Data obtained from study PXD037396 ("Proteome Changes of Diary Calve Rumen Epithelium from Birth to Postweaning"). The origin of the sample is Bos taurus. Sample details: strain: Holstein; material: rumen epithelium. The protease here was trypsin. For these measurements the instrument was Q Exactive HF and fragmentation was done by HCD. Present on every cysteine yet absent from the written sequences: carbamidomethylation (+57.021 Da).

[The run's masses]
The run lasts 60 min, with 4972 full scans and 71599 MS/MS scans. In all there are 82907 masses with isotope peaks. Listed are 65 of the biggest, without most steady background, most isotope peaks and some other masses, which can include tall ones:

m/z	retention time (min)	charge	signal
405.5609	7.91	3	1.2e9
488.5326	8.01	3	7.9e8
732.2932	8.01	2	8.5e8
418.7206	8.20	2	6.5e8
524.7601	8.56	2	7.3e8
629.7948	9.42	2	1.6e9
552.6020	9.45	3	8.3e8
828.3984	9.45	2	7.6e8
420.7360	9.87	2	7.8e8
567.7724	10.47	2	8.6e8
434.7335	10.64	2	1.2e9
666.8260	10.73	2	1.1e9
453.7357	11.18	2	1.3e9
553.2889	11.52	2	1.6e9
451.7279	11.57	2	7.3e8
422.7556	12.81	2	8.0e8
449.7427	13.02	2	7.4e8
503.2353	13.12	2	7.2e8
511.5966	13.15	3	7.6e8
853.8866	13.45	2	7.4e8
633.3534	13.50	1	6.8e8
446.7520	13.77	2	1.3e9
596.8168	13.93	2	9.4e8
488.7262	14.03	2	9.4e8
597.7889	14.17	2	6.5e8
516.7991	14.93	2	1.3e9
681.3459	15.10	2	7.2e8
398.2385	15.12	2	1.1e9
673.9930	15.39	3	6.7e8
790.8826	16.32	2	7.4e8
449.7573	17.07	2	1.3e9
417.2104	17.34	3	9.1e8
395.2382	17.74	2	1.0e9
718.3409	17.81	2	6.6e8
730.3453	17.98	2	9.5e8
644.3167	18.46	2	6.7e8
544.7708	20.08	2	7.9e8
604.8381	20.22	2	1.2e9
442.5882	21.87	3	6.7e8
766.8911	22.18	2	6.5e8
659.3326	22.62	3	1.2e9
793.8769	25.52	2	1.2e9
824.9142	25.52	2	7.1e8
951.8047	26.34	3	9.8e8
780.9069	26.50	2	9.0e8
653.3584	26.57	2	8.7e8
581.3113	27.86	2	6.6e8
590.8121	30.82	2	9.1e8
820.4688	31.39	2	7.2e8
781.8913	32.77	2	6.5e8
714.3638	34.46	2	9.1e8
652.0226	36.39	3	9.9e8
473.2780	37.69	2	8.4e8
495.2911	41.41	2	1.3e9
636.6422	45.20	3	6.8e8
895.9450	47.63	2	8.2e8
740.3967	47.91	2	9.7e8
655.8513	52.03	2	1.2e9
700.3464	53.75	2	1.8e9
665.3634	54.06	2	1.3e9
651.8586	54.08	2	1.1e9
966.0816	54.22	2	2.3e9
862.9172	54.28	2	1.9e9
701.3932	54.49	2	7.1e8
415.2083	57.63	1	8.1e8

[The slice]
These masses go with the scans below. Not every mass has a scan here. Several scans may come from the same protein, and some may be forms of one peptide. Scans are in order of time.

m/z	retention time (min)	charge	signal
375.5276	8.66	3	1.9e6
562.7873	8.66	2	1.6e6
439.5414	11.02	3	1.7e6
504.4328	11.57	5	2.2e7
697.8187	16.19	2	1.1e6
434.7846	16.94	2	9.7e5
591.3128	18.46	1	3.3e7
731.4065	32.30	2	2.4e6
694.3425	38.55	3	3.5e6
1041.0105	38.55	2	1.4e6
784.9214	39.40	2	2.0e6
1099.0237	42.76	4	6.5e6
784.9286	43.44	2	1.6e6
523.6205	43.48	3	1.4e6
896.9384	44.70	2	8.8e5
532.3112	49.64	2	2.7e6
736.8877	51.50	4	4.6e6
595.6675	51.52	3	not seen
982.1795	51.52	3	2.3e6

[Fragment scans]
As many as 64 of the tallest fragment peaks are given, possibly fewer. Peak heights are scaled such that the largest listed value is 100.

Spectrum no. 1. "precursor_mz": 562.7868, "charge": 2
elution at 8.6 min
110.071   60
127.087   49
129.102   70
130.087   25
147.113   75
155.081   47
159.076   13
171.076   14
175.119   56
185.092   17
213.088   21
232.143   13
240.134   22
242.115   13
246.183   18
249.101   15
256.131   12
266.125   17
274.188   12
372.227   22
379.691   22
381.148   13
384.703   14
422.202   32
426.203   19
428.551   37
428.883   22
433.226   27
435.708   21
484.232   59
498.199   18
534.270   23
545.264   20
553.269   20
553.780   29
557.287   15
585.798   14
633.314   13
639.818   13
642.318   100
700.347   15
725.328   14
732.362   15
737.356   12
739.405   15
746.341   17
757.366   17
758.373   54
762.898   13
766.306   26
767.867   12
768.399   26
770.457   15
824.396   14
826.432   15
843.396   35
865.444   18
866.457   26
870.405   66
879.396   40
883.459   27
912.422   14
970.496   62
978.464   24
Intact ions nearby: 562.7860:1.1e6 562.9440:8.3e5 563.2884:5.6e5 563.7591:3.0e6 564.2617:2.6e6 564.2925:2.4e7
Assignment: GPSGSHQDLVK (confidence 0.99)
Protein: Fatty acid synthase (FASN, Q71SP7)
Ions assigned:
110.071   60 (imm H)
127.087   49 (a2)
129.102   70 (y1-H2O)
130.087   25 (y1-NH3)
147.113   75 (y1)
155.081   47 (b2)
159.076   13 (unknown)
171.076   14 (unknown)
175.119   56 (unknown)
185.092   17 (unknown)
213.088   21 (unknown)
232.143   13 (unknown)
240.134   22 (unknown)
242.115   13 (b3)
246.183   18 (y2)
249.101   15 (unknown)
256.131   12 (unknown)
266.125   17 (unknown)
274.188   12 (unknown)
372.227   22 (unknown)
379.691   22 (unknown)
381.148   13 (HQD internal)
384.703   14 (unknown)
422.202   32 (unknown)
426.203   19 (unknown)
428.551   37 (unknown)
428.883   22 (unknown)
433.226   27 (y8-H2O^2+)
435.708   21 (unknown)
484.232   59 (unknown)
498.199   18 (unknown)
534.270   23 (y10^2+)
545.264   20 (unknown)
553.269   20 (unknown)
553.780   29 (p-H2O^2+)
557.287   15 (unknown)
585.798   14 (unknown)
633.314   13 (unknown)
639.818   13 (unknown)
642.318   100 (unknown)
700.347   15 (unknown)
725.328   14 (unknown)
732.362   15 (unknown)
737.356   12 (unknown)
739.405   15 (y6)
746.341   17 (unknown)
757.366   17 (unknown)
758.373   54 (unknown)
762.898   13 (unknown)
766.306   26 (b8)
767.867   12 (unknown)
768.399   26 (unknown)
770.457   15 (unknown)
824.396   14 (unknown)
826.432   15 (y7)
843.396   35 (unknown)
865.444   18 (y8-H2O)
866.457   26 (unknown)
870.405   66 (unknown)
879.396   40 (b9)
883.459   27 (y8)
912.422   14 (unknown)
970.496   62 (y9)
978.464   24 (b10)

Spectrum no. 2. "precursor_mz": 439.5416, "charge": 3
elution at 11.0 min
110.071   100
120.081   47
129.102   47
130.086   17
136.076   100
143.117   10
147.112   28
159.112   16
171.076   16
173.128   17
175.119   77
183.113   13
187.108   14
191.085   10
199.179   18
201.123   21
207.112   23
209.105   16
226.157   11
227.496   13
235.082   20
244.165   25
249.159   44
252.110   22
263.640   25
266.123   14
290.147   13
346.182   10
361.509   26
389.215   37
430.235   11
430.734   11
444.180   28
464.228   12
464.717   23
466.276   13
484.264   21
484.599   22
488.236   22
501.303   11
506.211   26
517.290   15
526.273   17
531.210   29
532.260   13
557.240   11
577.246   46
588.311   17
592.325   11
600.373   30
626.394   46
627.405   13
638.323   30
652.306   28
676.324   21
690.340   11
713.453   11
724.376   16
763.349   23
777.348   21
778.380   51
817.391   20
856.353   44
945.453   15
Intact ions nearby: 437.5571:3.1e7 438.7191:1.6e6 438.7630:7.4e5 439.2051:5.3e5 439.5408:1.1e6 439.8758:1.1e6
Assignment: YAHQSGFHVDR (confidence 0.99)
Protein: Isoleucine--tRNA ligase, cytoplasmic (IARS1, A0AAA9TK25)
Ions assigned:
110.071   100 (imm H)
120.081   47 (imm F)
129.102   47 (unknown)
130.086   17 (unknown)
136.076   100 (imm Y)
143.117   10 (unknown)
147.112   28 (unknown)
159.112   16 (unknown)
171.076   16 (unknown)
173.128   17 (unknown)
175.119   77 (y1)
183.113   13 (unknown)
187.108   14 (unknown)
191.085   10 (unknown)
199.179   18 (unknown)
201.123   21 (unknown)
207.112   23 (a2)
209.105   16 (unknown)
226.157   11 (unknown)
227.496   13 (unknown)
235.082   20 (unknown)
244.165   25 (unknown)
249.159   44 (unknown)
252.110   22 (unknown)
263.640   25 (y4^2+)
266.123   14 (unknown)
290.147   13 (y2)
346.182   10 (unknown)
361.509   26 (y9^3+)
389.215   37 (y3)
430.235   11 (unknown)
430.734   11 (unknown)
444.180   28 (unknown)
464.228   12 (y8-H2O^2+)
464.717   23 (y8-NH3^2+)
466.276   13 (unknown)
484.264   21 (unknown)
484.599   22 (unknown)
488.236   22 (unknown)
501.303   11 (unknown)
506.211   26 (unknown)
517.290   15 (unknown)
526.273   17 (y4)
531.210   29 (unknown)
532.260   13 (unknown)
557.240   11 (unknown)
577.246   46 (unknown)
588.311   17 (unknown)
592.325   11 (unknown)
600.373   30 (unknown)
626.394   46 (unknown)
627.405   13 (unknown)
638.323   30 (unknown)
652.306   28 (unknown)
676.324   21 (unknown)
690.340   11 (unknown)
713.453   11 (unknown)
724.376   16 (unknown)
763.349   23 (unknown)
777.348   21 (unknown)
778.380   51 (unknown)
817.391   20 (y7)
856.353   44 (unknown)
945.453   15 (y8)

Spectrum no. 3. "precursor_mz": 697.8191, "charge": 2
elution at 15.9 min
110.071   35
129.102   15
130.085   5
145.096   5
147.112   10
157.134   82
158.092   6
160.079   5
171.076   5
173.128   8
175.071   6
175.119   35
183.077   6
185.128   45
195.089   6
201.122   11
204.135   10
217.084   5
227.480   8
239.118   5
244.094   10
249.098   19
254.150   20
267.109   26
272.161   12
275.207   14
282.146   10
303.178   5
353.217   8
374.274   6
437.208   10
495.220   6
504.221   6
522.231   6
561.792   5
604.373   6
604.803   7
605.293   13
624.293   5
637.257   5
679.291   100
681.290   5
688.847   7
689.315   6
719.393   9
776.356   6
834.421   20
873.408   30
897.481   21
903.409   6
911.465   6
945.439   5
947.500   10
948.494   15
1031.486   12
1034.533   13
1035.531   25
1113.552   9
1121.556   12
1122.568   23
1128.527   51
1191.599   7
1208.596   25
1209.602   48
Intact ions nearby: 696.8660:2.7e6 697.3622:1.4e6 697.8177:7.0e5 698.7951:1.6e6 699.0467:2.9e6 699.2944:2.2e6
Assignment: [Acetyl]-SHPSAPPPYEDR (confidence 0.99)
Protein: PP1201 protein (TMBIM1, Q6QRN7)
Ions assigned:
110.071   35 (imm H)
129.102   15 (unknown)
130.085   5 (unknown)
145.096   5 (unknown)
147.112   10 (unknown)
157.134   82 (unknown)
158.092   6 (y1-NH3)
160.079   5 (unknown)
171.076   5 (unknown)
173.128   8 (unknown)
175.071   6 (unknown)
175.119   35 (y1)
183.077   6 (unknown)
185.128   45 (unknown)
195.089   6 (unknown)
201.122   11 (unknown)
204.135   10 (unknown)
217.084   5 (unknown)
227.480   8 (unknown)
239.118   5 (unknown)
244.094   10 (unknown)
249.098   19 (b2-H2O)
254.150   20 (unknown)
267.109   26 (b2)
272.161   12 (unknown)
275.207   14 (unknown)
282.146   10 (unknown)
303.178   5 (unknown)
353.217   8 (unknown)
374.274   6 (unknown)
437.208   10 (y7^2+)
495.220   6 (unknown)
504.221   6 (b5-H2O)
522.231   6 (b5)
561.792   5 (unknown)
604.373   6 (unknown)
604.803   7 (unknown)
605.293   13 (unknown)
624.293   5 (y11-H2O^2+)
637.257   5 (unknown)
679.291   100 (unknown)
681.290   5 (unknown)
688.847   7 (unknown)
689.315   6 (unknown)
719.393   9 (unknown)
776.356   6 (y6)
834.421   20 (unknown)
873.408   30 (y7)
897.481   21 (unknown)
903.409   6 (unknown)
911.465   6 (unknown)
945.439   5 (unknown)
947.500   10 (unknown)
948.494   15 (unknown)
1031.486   12 (y9)
1034.533   13 (unknown)
1035.531   25 (unknown)
1113.552   9 (unknown)
1121.556   12 (unknown)
1122.568   23 (unknown)
1128.527   51 (y10)
1191.599   7 (unknown)
1208.596   25 (unknown)
1209.602   48 (unknown)

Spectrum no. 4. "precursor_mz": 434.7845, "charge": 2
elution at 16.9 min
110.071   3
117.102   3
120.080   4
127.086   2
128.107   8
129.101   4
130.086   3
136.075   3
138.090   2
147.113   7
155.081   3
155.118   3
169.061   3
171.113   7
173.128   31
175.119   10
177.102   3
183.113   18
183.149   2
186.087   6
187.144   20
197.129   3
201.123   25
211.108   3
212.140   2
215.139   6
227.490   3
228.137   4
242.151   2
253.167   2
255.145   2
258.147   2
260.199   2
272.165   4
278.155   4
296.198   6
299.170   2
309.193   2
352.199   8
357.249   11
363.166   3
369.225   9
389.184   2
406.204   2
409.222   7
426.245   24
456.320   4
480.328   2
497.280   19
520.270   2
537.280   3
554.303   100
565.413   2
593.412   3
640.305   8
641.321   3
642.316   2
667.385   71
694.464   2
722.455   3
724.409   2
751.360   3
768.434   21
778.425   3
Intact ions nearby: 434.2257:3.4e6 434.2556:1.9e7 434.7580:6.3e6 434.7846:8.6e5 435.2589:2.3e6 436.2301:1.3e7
Assignment: none found

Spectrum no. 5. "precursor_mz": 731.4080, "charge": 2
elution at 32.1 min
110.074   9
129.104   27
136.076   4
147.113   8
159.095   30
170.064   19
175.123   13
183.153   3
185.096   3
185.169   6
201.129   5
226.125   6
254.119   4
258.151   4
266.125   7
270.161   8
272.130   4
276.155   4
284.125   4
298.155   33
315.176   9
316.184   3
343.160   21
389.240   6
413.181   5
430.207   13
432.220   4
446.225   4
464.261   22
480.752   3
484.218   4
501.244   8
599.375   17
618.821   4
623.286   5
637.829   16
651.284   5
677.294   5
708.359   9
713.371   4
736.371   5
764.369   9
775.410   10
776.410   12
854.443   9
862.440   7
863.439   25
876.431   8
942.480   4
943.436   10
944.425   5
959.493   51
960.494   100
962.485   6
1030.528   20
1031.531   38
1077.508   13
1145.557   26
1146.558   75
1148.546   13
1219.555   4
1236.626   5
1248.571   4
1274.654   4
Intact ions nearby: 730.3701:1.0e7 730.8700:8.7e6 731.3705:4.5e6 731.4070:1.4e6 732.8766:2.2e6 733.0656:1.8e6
Assignment: HQQEQLVPILEK (confidence 0.99)
Protein: Fatty acid synthase (FASN, Q71SP7)
Ions assigned:
110.074   9 (imm H)
129.104   27 (unknown)
136.076   4 (unknown)
147.113   8 (y1)
159.095   30 (unknown)
170.064   19 (unknown)
175.123   13 (unknown)
183.153   3 (unknown)
185.096   3 (unknown)
185.169   6 (unknown)
201.129   5 (unknown)
226.125   6 (unknown)
254.119   4 (unknown)
258.151   4 (unknown)
266.125   7 (b2)
270.161   8 (unknown)
272.130   4 (unknown)
276.155   4 (y2)
284.125   4 (unknown)
298.155   33 (unknown)
315.176   9 (unknown)
316.184   3 (unknown)
343.160   21 (unknown)
389.240   6 (y3)
413.181   5 (unknown)
430.207   13 (unknown)
432.220   4 (b7^2+)
446.225   4 (unknown)
464.261   22 (unknown)
480.752   3 (b8^2+)
484.218   4 (unknown)
501.244   8 (unknown)
599.375   17 (y5)
618.821   4 (unknown)
623.286   5 (a5)
637.829   16 (unknown)
651.284   5 (b5)
677.294   5 (unknown)
708.359   9 (unknown)
713.371   4 (unknown)
736.371   5 (a6)
764.369   9 (b6)
775.410   10 (unknown)
776.410   12 (unknown)
854.443   9 (unknown)
862.440   7 (unknown)
863.439   25 (b7)
876.431   8 (unknown)
942.480   4 (b8-H2O)
943.436   10 (unknown)
944.425   5 (unknown)
959.493   51 (unknown)
960.494   100 (b8)
962.485   6 (unknown)
1030.528   20 (unknown)
1031.531   38 (unknown)
1077.508   13 (unknown)
1145.557   26 (unknown)
1146.558   75 (unknown)
1148.546   13 (unknown)
1219.555   4 (unknown)
1236.626   5 (unknown)
1248.571   4 (unknown)
1274.654   4 (unknown)

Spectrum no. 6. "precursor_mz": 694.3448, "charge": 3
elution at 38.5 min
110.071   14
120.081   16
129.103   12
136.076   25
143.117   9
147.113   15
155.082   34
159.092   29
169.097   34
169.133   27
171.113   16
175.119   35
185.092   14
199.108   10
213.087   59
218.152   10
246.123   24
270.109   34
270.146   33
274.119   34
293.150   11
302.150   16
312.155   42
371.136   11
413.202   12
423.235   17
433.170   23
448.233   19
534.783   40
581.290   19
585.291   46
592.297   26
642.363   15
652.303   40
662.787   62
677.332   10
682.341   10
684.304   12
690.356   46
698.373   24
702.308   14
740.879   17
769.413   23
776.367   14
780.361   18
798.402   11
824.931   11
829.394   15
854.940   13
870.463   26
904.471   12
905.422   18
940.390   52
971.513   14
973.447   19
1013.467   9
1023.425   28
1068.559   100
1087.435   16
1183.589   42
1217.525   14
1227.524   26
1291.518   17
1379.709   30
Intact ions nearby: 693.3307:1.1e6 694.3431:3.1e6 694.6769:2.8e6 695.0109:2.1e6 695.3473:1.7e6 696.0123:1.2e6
Assignment: YGPDPATPVDPTTAIHLCR (confidence 0.99)
Protein: a variant or close relative of Fatty acid synthase (FASN, Q71SP7)
Ions assigned:
110.071   14 (imm H)
120.081   16 (unknown)
129.103   12 (unknown)
136.076   25 (imm Y)
143.117   9 (unknown)
147.113   15 (unknown)
155.082   34 (unknown)
159.092   29 (unknown)
169.097   34 (unknown)
169.133   27 (unknown)
171.113   16 (unknown)
175.119   35 (y1)
185.092   14 (unknown)
199.108   10 (unknown)
213.087   59 (unknown)
218.152   10 (unknown)
246.123   24 (unknown)
270.109   34 (GPD internal)
270.146   33 (PAT internal)
274.119   34 (unknown)
293.150   11 (y4^2+)
302.150   16 (unknown)
312.155   42 (PVD internal)
371.136   11 (unknown)
413.202   12 (TPVD internal)
423.235   17 (TAIH internal)
433.170   23 (b4)
448.233   19 (y3)
534.783   40 (y9^2+)
581.290   19 (PATPVD internal)
585.291   46 (y4)
592.297   26 (y10^2+)
642.363   15 (unknown)
652.303   40 (unknown)
662.787   62 (unknown)
677.332   10 (unknown)
682.341   10 (unknown)
684.304   12 (b7-H2O)
690.356   46 (y12^2+)
698.373   24 (y5)
702.308   14 (b7)
740.879   17 (y13^2+)
769.413   23 (y6)
776.367   14 (unknown)
780.361   18 (unknown)
798.402   11 (unknown)
824.931   11 (y15^2+)
829.394   15 (unknown)
854.940   13 (unknown)
870.463   26 (y7)
904.471   12 (unknown)
905.422   18 (unknown)
940.390   52 (unknown)
971.513   14 (y8)
973.447   19 (unknown)
1013.467   9 (b10)
1023.425   28 (unknown)
1068.559   100 (y9)
1087.435   16 (unknown)
1183.589   42 (y10)
1217.525   14 (unknown)
1227.524   26 (unknown)
1291.518   17 (unknown)
1379.709   30 (y12)

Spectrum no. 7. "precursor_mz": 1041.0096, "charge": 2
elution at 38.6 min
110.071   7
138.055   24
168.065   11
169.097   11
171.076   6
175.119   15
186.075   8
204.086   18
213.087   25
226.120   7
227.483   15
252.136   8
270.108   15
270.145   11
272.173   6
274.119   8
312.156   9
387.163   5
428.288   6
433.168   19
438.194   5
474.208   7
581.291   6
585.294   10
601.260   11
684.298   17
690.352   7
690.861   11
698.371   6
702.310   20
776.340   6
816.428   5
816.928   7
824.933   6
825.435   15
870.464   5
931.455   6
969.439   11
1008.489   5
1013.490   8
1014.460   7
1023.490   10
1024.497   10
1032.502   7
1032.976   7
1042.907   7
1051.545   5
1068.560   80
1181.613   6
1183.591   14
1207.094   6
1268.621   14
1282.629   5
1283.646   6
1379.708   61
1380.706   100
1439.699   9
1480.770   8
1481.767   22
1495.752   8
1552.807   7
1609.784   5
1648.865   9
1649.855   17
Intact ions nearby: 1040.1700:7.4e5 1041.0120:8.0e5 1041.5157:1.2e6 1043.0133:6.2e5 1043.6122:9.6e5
The same neutral mass as scan 6, in a different charge state and at about the same time. Recurring here: scan 6's y4, y5, y7, y9, y10, y12, y12^2+ and y15^2+.
Assignment: YGPDPATPVDPTTAIHLCR (confidence 0.99)
Protein: a variant or close relative of Fatty acid synthase (FASN, Q71SP7)
Ions assigned:
110.071   7 (imm H)
138.055   24 (unknown)
168.065   11 (unknown)
169.097   11 (unknown)
171.076   6 (unknown)
175.119   15 (y1)
186.075   8 (unknown)
204.086   18 (unknown)
213.087   25 (unknown)
226.120   7 (unknown)
227.483   15 (unknown)
252.136   8 (PAT-H2O internal)
270.108   15 (GPD internal)
270.145   11 (PAT internal)
272.173   6 (unknown)
274.119   8 (unknown)
312.156   9 (PVD internal)
387.163   5 (unknown)
428.288   6 (unknown)
433.168   19 (b4)
438.194   5 (unknown)
474.208   7 (unknown)
581.291   6 (PATPVD internal)
585.294   10 (y4)
601.260   11 (b6)
684.298   17 (b7-H2O)
690.352   7 (y12^2+)
690.861   11 (unknown)
698.371   6 (y5)
702.310   20 (b7)
776.340   6 (unknown)
816.428   5 (y15-NH3^2+)
816.928   7 (y15-NH3^2+ isotope)
824.933   6 (y15^2+)
825.435   15 (unknown)
870.464   5 (y7)
931.455   6 (unknown)
969.439   11 (unknown)
1008.489   5 (unknown)
1013.490   8 (unknown)
1014.460   7 (unknown)
1023.490   10 (unknown)
1024.497   10 (unknown)
1032.502   7 (p-NH3^2+)
1032.976   7 (unknown)
1042.907   7 (unknown)
1051.545   5 (y9-NH3)
1068.560   80 (y9)
1181.613   6 (unknown)
1183.591   14 (y10)
1207.094   6 (unknown)
1268.621   14 (unknown)
1282.629   5 (unknown)
1283.646   6 (unknown)
1379.708   61 (y12)
1380.706   100 (y12 isotope)
1439.699   9 (unknown)
1480.770   8 (y13)
1481.767   22 (unknown)
1495.752   8 (unknown)
1552.807   7 (unknown)
1609.784   5 (unknown)
1648.865   9 (y15)
1649.855   17 (y15 isotope)

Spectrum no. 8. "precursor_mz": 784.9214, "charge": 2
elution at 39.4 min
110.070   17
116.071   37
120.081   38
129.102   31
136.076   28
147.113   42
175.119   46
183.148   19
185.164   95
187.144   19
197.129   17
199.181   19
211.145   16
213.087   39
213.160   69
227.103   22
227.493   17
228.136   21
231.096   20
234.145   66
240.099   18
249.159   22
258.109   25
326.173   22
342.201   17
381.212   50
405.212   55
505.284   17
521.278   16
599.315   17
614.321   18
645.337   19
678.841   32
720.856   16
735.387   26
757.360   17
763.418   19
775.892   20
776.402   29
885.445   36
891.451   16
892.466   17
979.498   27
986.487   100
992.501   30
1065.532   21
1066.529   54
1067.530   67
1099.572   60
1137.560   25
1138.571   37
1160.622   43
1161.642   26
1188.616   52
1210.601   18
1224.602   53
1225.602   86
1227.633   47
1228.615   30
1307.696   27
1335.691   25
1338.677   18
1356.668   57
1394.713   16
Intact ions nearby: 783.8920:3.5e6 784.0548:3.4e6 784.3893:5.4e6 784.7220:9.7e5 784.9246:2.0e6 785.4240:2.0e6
Assignment: unknown

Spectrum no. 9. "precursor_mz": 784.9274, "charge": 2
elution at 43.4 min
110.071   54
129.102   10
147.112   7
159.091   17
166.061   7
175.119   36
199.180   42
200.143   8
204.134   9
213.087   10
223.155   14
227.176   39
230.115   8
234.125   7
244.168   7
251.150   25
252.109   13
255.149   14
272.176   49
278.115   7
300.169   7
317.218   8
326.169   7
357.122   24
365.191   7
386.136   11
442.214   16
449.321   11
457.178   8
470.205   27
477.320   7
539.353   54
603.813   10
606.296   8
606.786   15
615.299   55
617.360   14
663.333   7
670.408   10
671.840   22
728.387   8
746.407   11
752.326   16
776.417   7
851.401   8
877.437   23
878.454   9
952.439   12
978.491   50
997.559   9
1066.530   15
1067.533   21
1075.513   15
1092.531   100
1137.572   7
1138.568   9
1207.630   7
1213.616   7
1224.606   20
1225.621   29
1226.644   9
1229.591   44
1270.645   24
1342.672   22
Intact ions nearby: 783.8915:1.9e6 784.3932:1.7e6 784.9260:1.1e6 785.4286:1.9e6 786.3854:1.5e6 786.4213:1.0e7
Assignment: IILHNTMESLLER (confidence 0.99)
Protein: Synaptobrevin homolog YKT6 (YKT6, Q3T000)
Ions assigned:
110.071   54 (imm H)
129.102   10 (unknown)
147.112   7 (unknown)
159.091   17 (unknown)
166.061   7 (unknown)
175.119   36 (y1)
199.180   42 (a2)
200.143   8 (unknown)
204.134   9 (unknown)
213.087   10 (unknown)
223.155   14 (LH-CO internal)
227.176   39 (b2)
230.115   8 (unknown)
234.125   7 (unknown)
244.168   7 (unknown)
251.150   25 (LH internal)
252.109   13 (HN internal)
255.149   14 (unknown)
272.176   49 (unknown)
278.115   7 (unknown)
300.169   7 (unknown)
317.218   8 (unknown)
326.169   7 (unknown)
357.122   24 (unknown)
365.191   7 (y6-NH3^2+)
386.136   11 (unknown)
442.214   16 (unknown)
449.321   11 (a4)
457.178   8 (unknown)
470.205   27 (unknown)
477.320   7 (b4)
539.353   54 (unknown)
603.813   10 (unknown)
606.296   8 (y10-H2O^2+)
606.786   15 (y10-NH3^2+)
615.299   55 (y10^2+)
617.360   14 (y5)
663.333   7 (y11-NH3^2+)
670.408   10 (unknown)
671.840   22 (y11^2+)
728.387   8 (y12^2+)
746.407   11 (y6)
752.326   16 (unknown)
776.417   7 (p-NH3^2+)
851.401   8 (unknown)
877.437   23 (y7)
878.454   9 (unknown)
952.439   12 (unknown)
978.491   50 (y8)
997.559   9 (unknown)
1066.530   15 (unknown)
1067.533   21 (unknown)
1075.513   15 (y9-NH3)
1092.531   100 (y9)
1137.572   7 (unknown)
1138.568   9 (unknown)
1207.630   7 (unknown)
1213.616   7 (unknown)
1224.606   20 (unknown)
1225.621   29 (unknown)
1226.644   9 (unknown)
1229.591   44 (y10)
1270.645   24 (unknown)
1342.672   22 (y11)

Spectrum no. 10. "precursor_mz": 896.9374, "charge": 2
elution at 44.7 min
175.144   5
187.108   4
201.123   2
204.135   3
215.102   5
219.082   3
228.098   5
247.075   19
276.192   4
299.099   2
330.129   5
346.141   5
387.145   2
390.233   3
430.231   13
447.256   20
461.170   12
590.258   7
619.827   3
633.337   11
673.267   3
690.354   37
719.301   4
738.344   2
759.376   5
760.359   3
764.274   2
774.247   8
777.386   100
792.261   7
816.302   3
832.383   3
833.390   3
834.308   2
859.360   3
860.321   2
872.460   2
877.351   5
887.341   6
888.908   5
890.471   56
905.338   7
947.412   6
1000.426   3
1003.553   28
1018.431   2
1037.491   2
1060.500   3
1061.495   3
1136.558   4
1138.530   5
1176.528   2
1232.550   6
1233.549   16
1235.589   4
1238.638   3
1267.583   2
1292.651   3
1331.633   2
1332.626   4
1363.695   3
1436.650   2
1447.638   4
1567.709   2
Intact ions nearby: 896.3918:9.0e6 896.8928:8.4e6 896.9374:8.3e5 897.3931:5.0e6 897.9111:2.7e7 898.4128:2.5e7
Assignment: NDSLAGVVIADSEYPSR (confidence 0.55)
Protein: Synaptobrevin homolog YKT6 (YKT6, Q3T000), if the peptide is right
Ions assigned:
175.144   5 (unknown)
187.108   4 (unknown)
201.123   2 (unknown)
204.135   3 (unknown)
215.102   5 (unknown)
219.082   3 (unknown)
228.098   5 (unknown)
247.075   19 (unknown)
276.192   4 (unknown)
299.099   2 (b3-H2O)
330.129   5 (unknown)
346.141   5 (unknown)
387.145   2 (unknown)
390.233   3 (unknown)
430.231   13 (unknown)
447.256   20 (unknown)
461.170   12 (unknown)
590.258   7 (unknown)
619.827   3 (unknown)
633.337   11 (unknown)
673.267   3 (unknown)
690.354   37 (unknown)
719.301   4 (unknown)
738.344   2 (y6)
759.376   5 (unknown)
760.359   3 (unknown)
764.274   2 (unknown)
774.247   8 (unknown)
777.386   100 (unknown)
792.261   7 (unknown)
816.302   3 (unknown)
832.383   3 (unknown)
833.390   3 (unknown)
834.308   2 (unknown)
859.360   3 (unknown)
860.321   2 (unknown)
872.460   2 (unknown)
877.351   5 (unknown)
887.341   6 (unknown)
888.908   5 (unknown)
890.471   56 (unknown)
905.338   7 (unknown)
947.412   6 (unknown)
1000.426   3 (unknown)
1003.553   28 (unknown)
1018.431   2 (unknown)
1037.491   2 (y9)
1060.500   3 (unknown)
1061.495   3 (unknown)
1136.558   4 (y10)
1138.530   5 (unknown)
1176.528   2 (unknown)
1232.550   6 (unknown)
1233.549   16 (unknown)
1235.589   4 (unknown)
1238.638   3 (unknown)
1267.583   2 (unknown)
1292.651   3 (y12)
1331.633   2 (unknown)
1332.626   4 (unknown)
1363.695   3 (y13)
1436.650   2 (unknown)
1447.638   4 (unknown)
1567.709   2 (unknown)
Apparently also in the isolation window: MDVDVGDIDIECPEGK (2+), giving 204.135 = y2 | 247.075 = b2 | 346.141 = b3 | 430.231 = y4 | 461.170 = b4 | 590.258 = y5 | 719.301 = y6 | 832.383 = y7 | 947.412 = y8 | 1060.500 = y9 | 1232.550 = y11

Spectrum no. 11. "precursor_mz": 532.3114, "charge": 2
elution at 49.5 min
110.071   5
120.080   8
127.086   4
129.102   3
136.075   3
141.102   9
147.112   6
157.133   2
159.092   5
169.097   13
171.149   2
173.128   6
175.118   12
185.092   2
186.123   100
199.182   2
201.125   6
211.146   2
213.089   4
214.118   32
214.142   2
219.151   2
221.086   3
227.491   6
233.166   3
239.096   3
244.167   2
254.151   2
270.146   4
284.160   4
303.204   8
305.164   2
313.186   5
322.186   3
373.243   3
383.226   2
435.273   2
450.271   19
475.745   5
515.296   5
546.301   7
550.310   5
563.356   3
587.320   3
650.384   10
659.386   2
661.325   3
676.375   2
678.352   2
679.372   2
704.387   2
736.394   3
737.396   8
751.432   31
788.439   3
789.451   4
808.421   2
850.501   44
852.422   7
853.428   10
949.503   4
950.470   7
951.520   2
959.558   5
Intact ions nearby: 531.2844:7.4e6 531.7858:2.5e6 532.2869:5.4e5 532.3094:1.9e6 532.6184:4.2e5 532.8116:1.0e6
Assignment: NVVTSIFGVK (confidence 0.99)
Protein: Isoleucine--tRNA ligase, cytoplasmic (IARS1, A0AAA9TK25)
Ions assigned:
110.071   5 (unknown)
120.080   8 (imm F)
127.086   4 (unknown)
129.102   3 (y1-H2O)
136.075   3 (unknown)
141.102   9 (unknown)
147.112   6 (y1)
157.133   2 (unknown)
159.092   5 (unknown)
169.097   13 (unknown)
171.149   2 (unknown)
173.128   6 (VT-CO internal)
175.118   12 (unknown)
185.092   2 (unknown)
186.123   100 (a2)
199.182   2 (unknown)
201.125   6 (VT internal)
211.146   2 (unknown)
213.089   4 (unknown)
214.118   32 (b2)
214.142   2 (unknown)
219.151   2 (unknown)
221.086   3 (unknown)
227.491   6 (unknown)
233.166   3 (unknown)
239.096   3 (unknown)
244.167   2 (unknown)
254.151   2 (unknown)
270.146   4 (unknown)
284.160   4 (unknown)
303.204   8 (y3)
305.164   2 (unknown)
313.186   5 (b3)
322.186   3 (unknown)
373.243   3 (unknown)
383.226   2 (unknown)
435.273   2 (unknown)
450.271   19 (y4)
475.745   5 (unknown)
515.296   5 (unknown)
546.301   7 (unknown)
550.310   5 (unknown)
563.356   3 (y5)
587.320   3 (unknown)
650.384   10 (y6)
659.386   2 (unknown)
661.325   3 (unknown)
676.375   2 (unknown)
678.352   2 (unknown)
679.372   2 (unknown)
704.387   2 (unknown)
736.394   3 (unknown)
737.396   8 (unknown)
751.432   31 (y7)
788.439   3 (unknown)
789.451   4 (unknown)
808.421   2 (unknown)
850.501   44 (y8)
852.422   7 (unknown)
853.428   10 (unknown)
949.503   4 (unknown)
950.470   7 (unknown)
951.520   2 (unknown)
959.558   5 (unknown)

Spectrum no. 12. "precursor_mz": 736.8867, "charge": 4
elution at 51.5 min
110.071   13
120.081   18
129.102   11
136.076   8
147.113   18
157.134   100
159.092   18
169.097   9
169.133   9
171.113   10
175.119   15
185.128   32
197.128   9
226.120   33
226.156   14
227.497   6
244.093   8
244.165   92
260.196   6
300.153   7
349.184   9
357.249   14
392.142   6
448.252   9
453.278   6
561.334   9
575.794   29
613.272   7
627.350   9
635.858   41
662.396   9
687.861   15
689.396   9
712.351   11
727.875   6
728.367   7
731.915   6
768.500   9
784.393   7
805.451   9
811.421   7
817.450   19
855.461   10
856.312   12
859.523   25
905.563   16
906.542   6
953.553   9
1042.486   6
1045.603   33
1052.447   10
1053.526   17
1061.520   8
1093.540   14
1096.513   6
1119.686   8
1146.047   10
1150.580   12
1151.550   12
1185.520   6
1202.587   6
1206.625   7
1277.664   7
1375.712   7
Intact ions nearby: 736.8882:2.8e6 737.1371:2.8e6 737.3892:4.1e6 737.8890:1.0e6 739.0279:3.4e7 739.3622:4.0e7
Assignment: ALDQNMEHTPVVFEDVTLHQAVILPK (confidence 0.90)
Protein: Fatty acid synthase (FASN, Q71SP7)
Ions assigned:
110.071   13 (imm H)
120.081   18 (imm F)
129.102   11 (y1-H2O)
136.076   8 (unknown)
147.113   18 (y1)
157.134   100 (a2)
159.092   18 (unknown)
169.097   9 (unknown)
169.133   9 (unknown)
171.113   10 (unknown)
175.119   15 (unknown)
185.128   32 (b2)
197.128   9 (unknown)
226.120   33 (unknown)
226.156   14 (y2-H2O)
227.497   6 (unknown)
244.093   8 (unknown)
244.165   92 (y2)
260.196   6 (unknown)
300.153   7 (b3)
349.184   9 (unknown)
357.249   14 (y3)
392.142   6 (FED internal)
448.252   9 (unknown)
453.278   6 (y8^2+)
561.334   9 (unknown)
575.794   29 (unknown)
613.272   7 (unknown)
627.350   9 (unknown)
635.858   41 (unknown)
662.396   9 (unknown)
687.861   15 (unknown)
689.396   9 (unknown)
712.351   11 (unknown)
727.875   6 (unknown)
728.367   7 (unknown)
731.915   6 (y13^2+)
768.500   9 (y7)
784.393   7 (unknown)
805.451   9 (y14^2+)
811.421   7 (unknown)
817.450   19 (unknown)
855.461   10 (unknown)
856.312   12 (unknown)
859.523   25 (unknown)
905.563   16 (y8)
906.542   6 (unknown)
953.553   9 (unknown)
1042.486   6 (unknown)
1045.603   33 (unknown)
1052.447   10 (unknown)
1053.526   17 (unknown)
1061.520   8 (unknown)
1093.540   14 (unknown)
1096.513   6 (unknown)
1119.686   8 (y10)
1146.047   10 (unknown)
1150.580   12 (unknown)
1151.550   12 (unknown)
1185.520   6 (unknown)
1202.587   6 (unknown)
1206.625   7 (unknown)
1277.664   7 (unknown)
1375.712   7 (unknown)

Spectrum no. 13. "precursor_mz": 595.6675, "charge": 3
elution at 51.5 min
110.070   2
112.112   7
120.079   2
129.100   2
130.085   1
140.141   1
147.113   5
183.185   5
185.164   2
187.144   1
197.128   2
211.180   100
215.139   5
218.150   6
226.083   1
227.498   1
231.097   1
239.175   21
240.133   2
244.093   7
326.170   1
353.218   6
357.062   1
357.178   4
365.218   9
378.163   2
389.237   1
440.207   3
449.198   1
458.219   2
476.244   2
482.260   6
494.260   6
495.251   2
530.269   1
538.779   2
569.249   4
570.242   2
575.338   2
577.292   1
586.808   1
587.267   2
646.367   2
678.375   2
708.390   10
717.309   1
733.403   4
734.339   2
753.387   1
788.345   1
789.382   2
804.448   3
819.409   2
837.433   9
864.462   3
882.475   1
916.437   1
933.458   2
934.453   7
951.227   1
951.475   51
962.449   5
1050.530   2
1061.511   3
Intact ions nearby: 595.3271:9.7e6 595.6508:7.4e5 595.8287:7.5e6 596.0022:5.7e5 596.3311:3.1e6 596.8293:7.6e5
Assignment: INIHGIFSVASASVIEK (confidence 0.90)
Protein: Heat shock 70 kDa protein 4L (HSPA4L, A0A3Q1M7L5)
Ions assigned:
110.070   2 (imm H)
112.112   7 (unknown)
120.079   2 (imm F)
129.100   2 (y1-H2O)
130.085   1 (y1-NH3)
140.141   1 (unknown)
147.113   5 (y1)
183.185   5 (unknown)
185.164   2 (unknown)
187.144   1 (unknown)
197.128   2 (unknown)
211.180   100 (unknown)
215.139   5 (unknown)
218.150   6 (unknown)
226.083   1 (unknown)
227.498   1 (unknown)
231.097   1 (unknown)
239.175   21 (unknown)
240.133   2 (unknown)
244.093   7 (unknown)
326.170   1 (unknown)
353.218   6 (unknown)
357.062   1 (unknown)
357.178   4 (unknown)
365.218   9 (unknown)
378.163   2 (unknown)
389.237   1 (y3)
440.207   3 (unknown)
449.198   1 (unknown)
458.219   2 (unknown)
476.244   2 (unknown)
482.260   6 (y14^3+)
494.260   6 (unknown)
495.251   2 (unknown)
530.269   1 (unknown)
538.779   2 (unknown)
569.249   4 (unknown)
570.242   2 (unknown)
575.338   2 (y5)
577.292   1 (unknown)
586.808   1 (unknown)
587.267   2 (unknown)
646.367   2 (y6)
678.375   2 (unknown)
708.390   10 (unknown)
717.309   1 (unknown)
733.403   4 (y7)
734.339   2 (unknown)
753.387   1 (unknown)
788.345   1 (unknown)
789.382   2 (unknown)
804.448   3 (y8)
819.409   2 (unknown)
837.433   9 (unknown)
864.462   3 (b8-H2O)
882.475   1 (b8)
916.437   1 (unknown)
933.458   2 (unknown)
934.453   7 (unknown)
951.227   1 (unknown)
951.475   51 (unknown)
962.449   5 (unknown)
1050.530   2 (unknown)
1061.511   3 (unknown)

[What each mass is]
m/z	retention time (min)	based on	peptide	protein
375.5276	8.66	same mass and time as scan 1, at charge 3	GPSGSHQDLVK	FASN
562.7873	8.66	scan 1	GPSGSHQDLVK	FASN
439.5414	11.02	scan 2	YAHQSGFHVDR	IARS1
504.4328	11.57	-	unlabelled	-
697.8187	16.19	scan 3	[Acetyl]-SHPSAPPPYEDR	TMBIM1
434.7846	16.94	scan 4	unlabelled	-
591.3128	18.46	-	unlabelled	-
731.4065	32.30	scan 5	HQQEQLVPILEK	FASN
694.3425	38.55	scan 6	YGPDPATPVDPTTAIHLCR	a variant or close relative of FASN
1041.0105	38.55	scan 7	YGPDPATPVDPTTAIHLCR	a variant or close relative of FASN
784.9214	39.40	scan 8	unlabelled	-
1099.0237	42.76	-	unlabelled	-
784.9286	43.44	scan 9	IILHNTMESLLER	YKT6
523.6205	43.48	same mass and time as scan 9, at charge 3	IILHNTMESLLER	YKT6
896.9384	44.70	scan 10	NDSLAGVVIADSEYPSR (uncertain)	YKT6, if the peptide is right
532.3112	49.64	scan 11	NVVTSIFGVK	IARS1
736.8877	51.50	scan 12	ALDQNMEHTPVVFEDVTLHQAVILPK	FASN
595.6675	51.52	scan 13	INIHGIFSVASASVIEK	HSPA4L
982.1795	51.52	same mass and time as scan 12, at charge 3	ALDQNMEHTPVVFEDVTLHQAVILPK	FASN

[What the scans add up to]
- Scans 1, 5, 6, 7 and 12: 4 peptides of Fatty acid synthase (FASN, Q71SP7) or of its close relatives.
- Scans 2 and 11: 2 peptides of Isoleucine--tRNA ligase, cytoplasmic (IARS1, A0AAA9TK25). These scans cover residues 87-97 and 1132-1141 of its 1278 residues.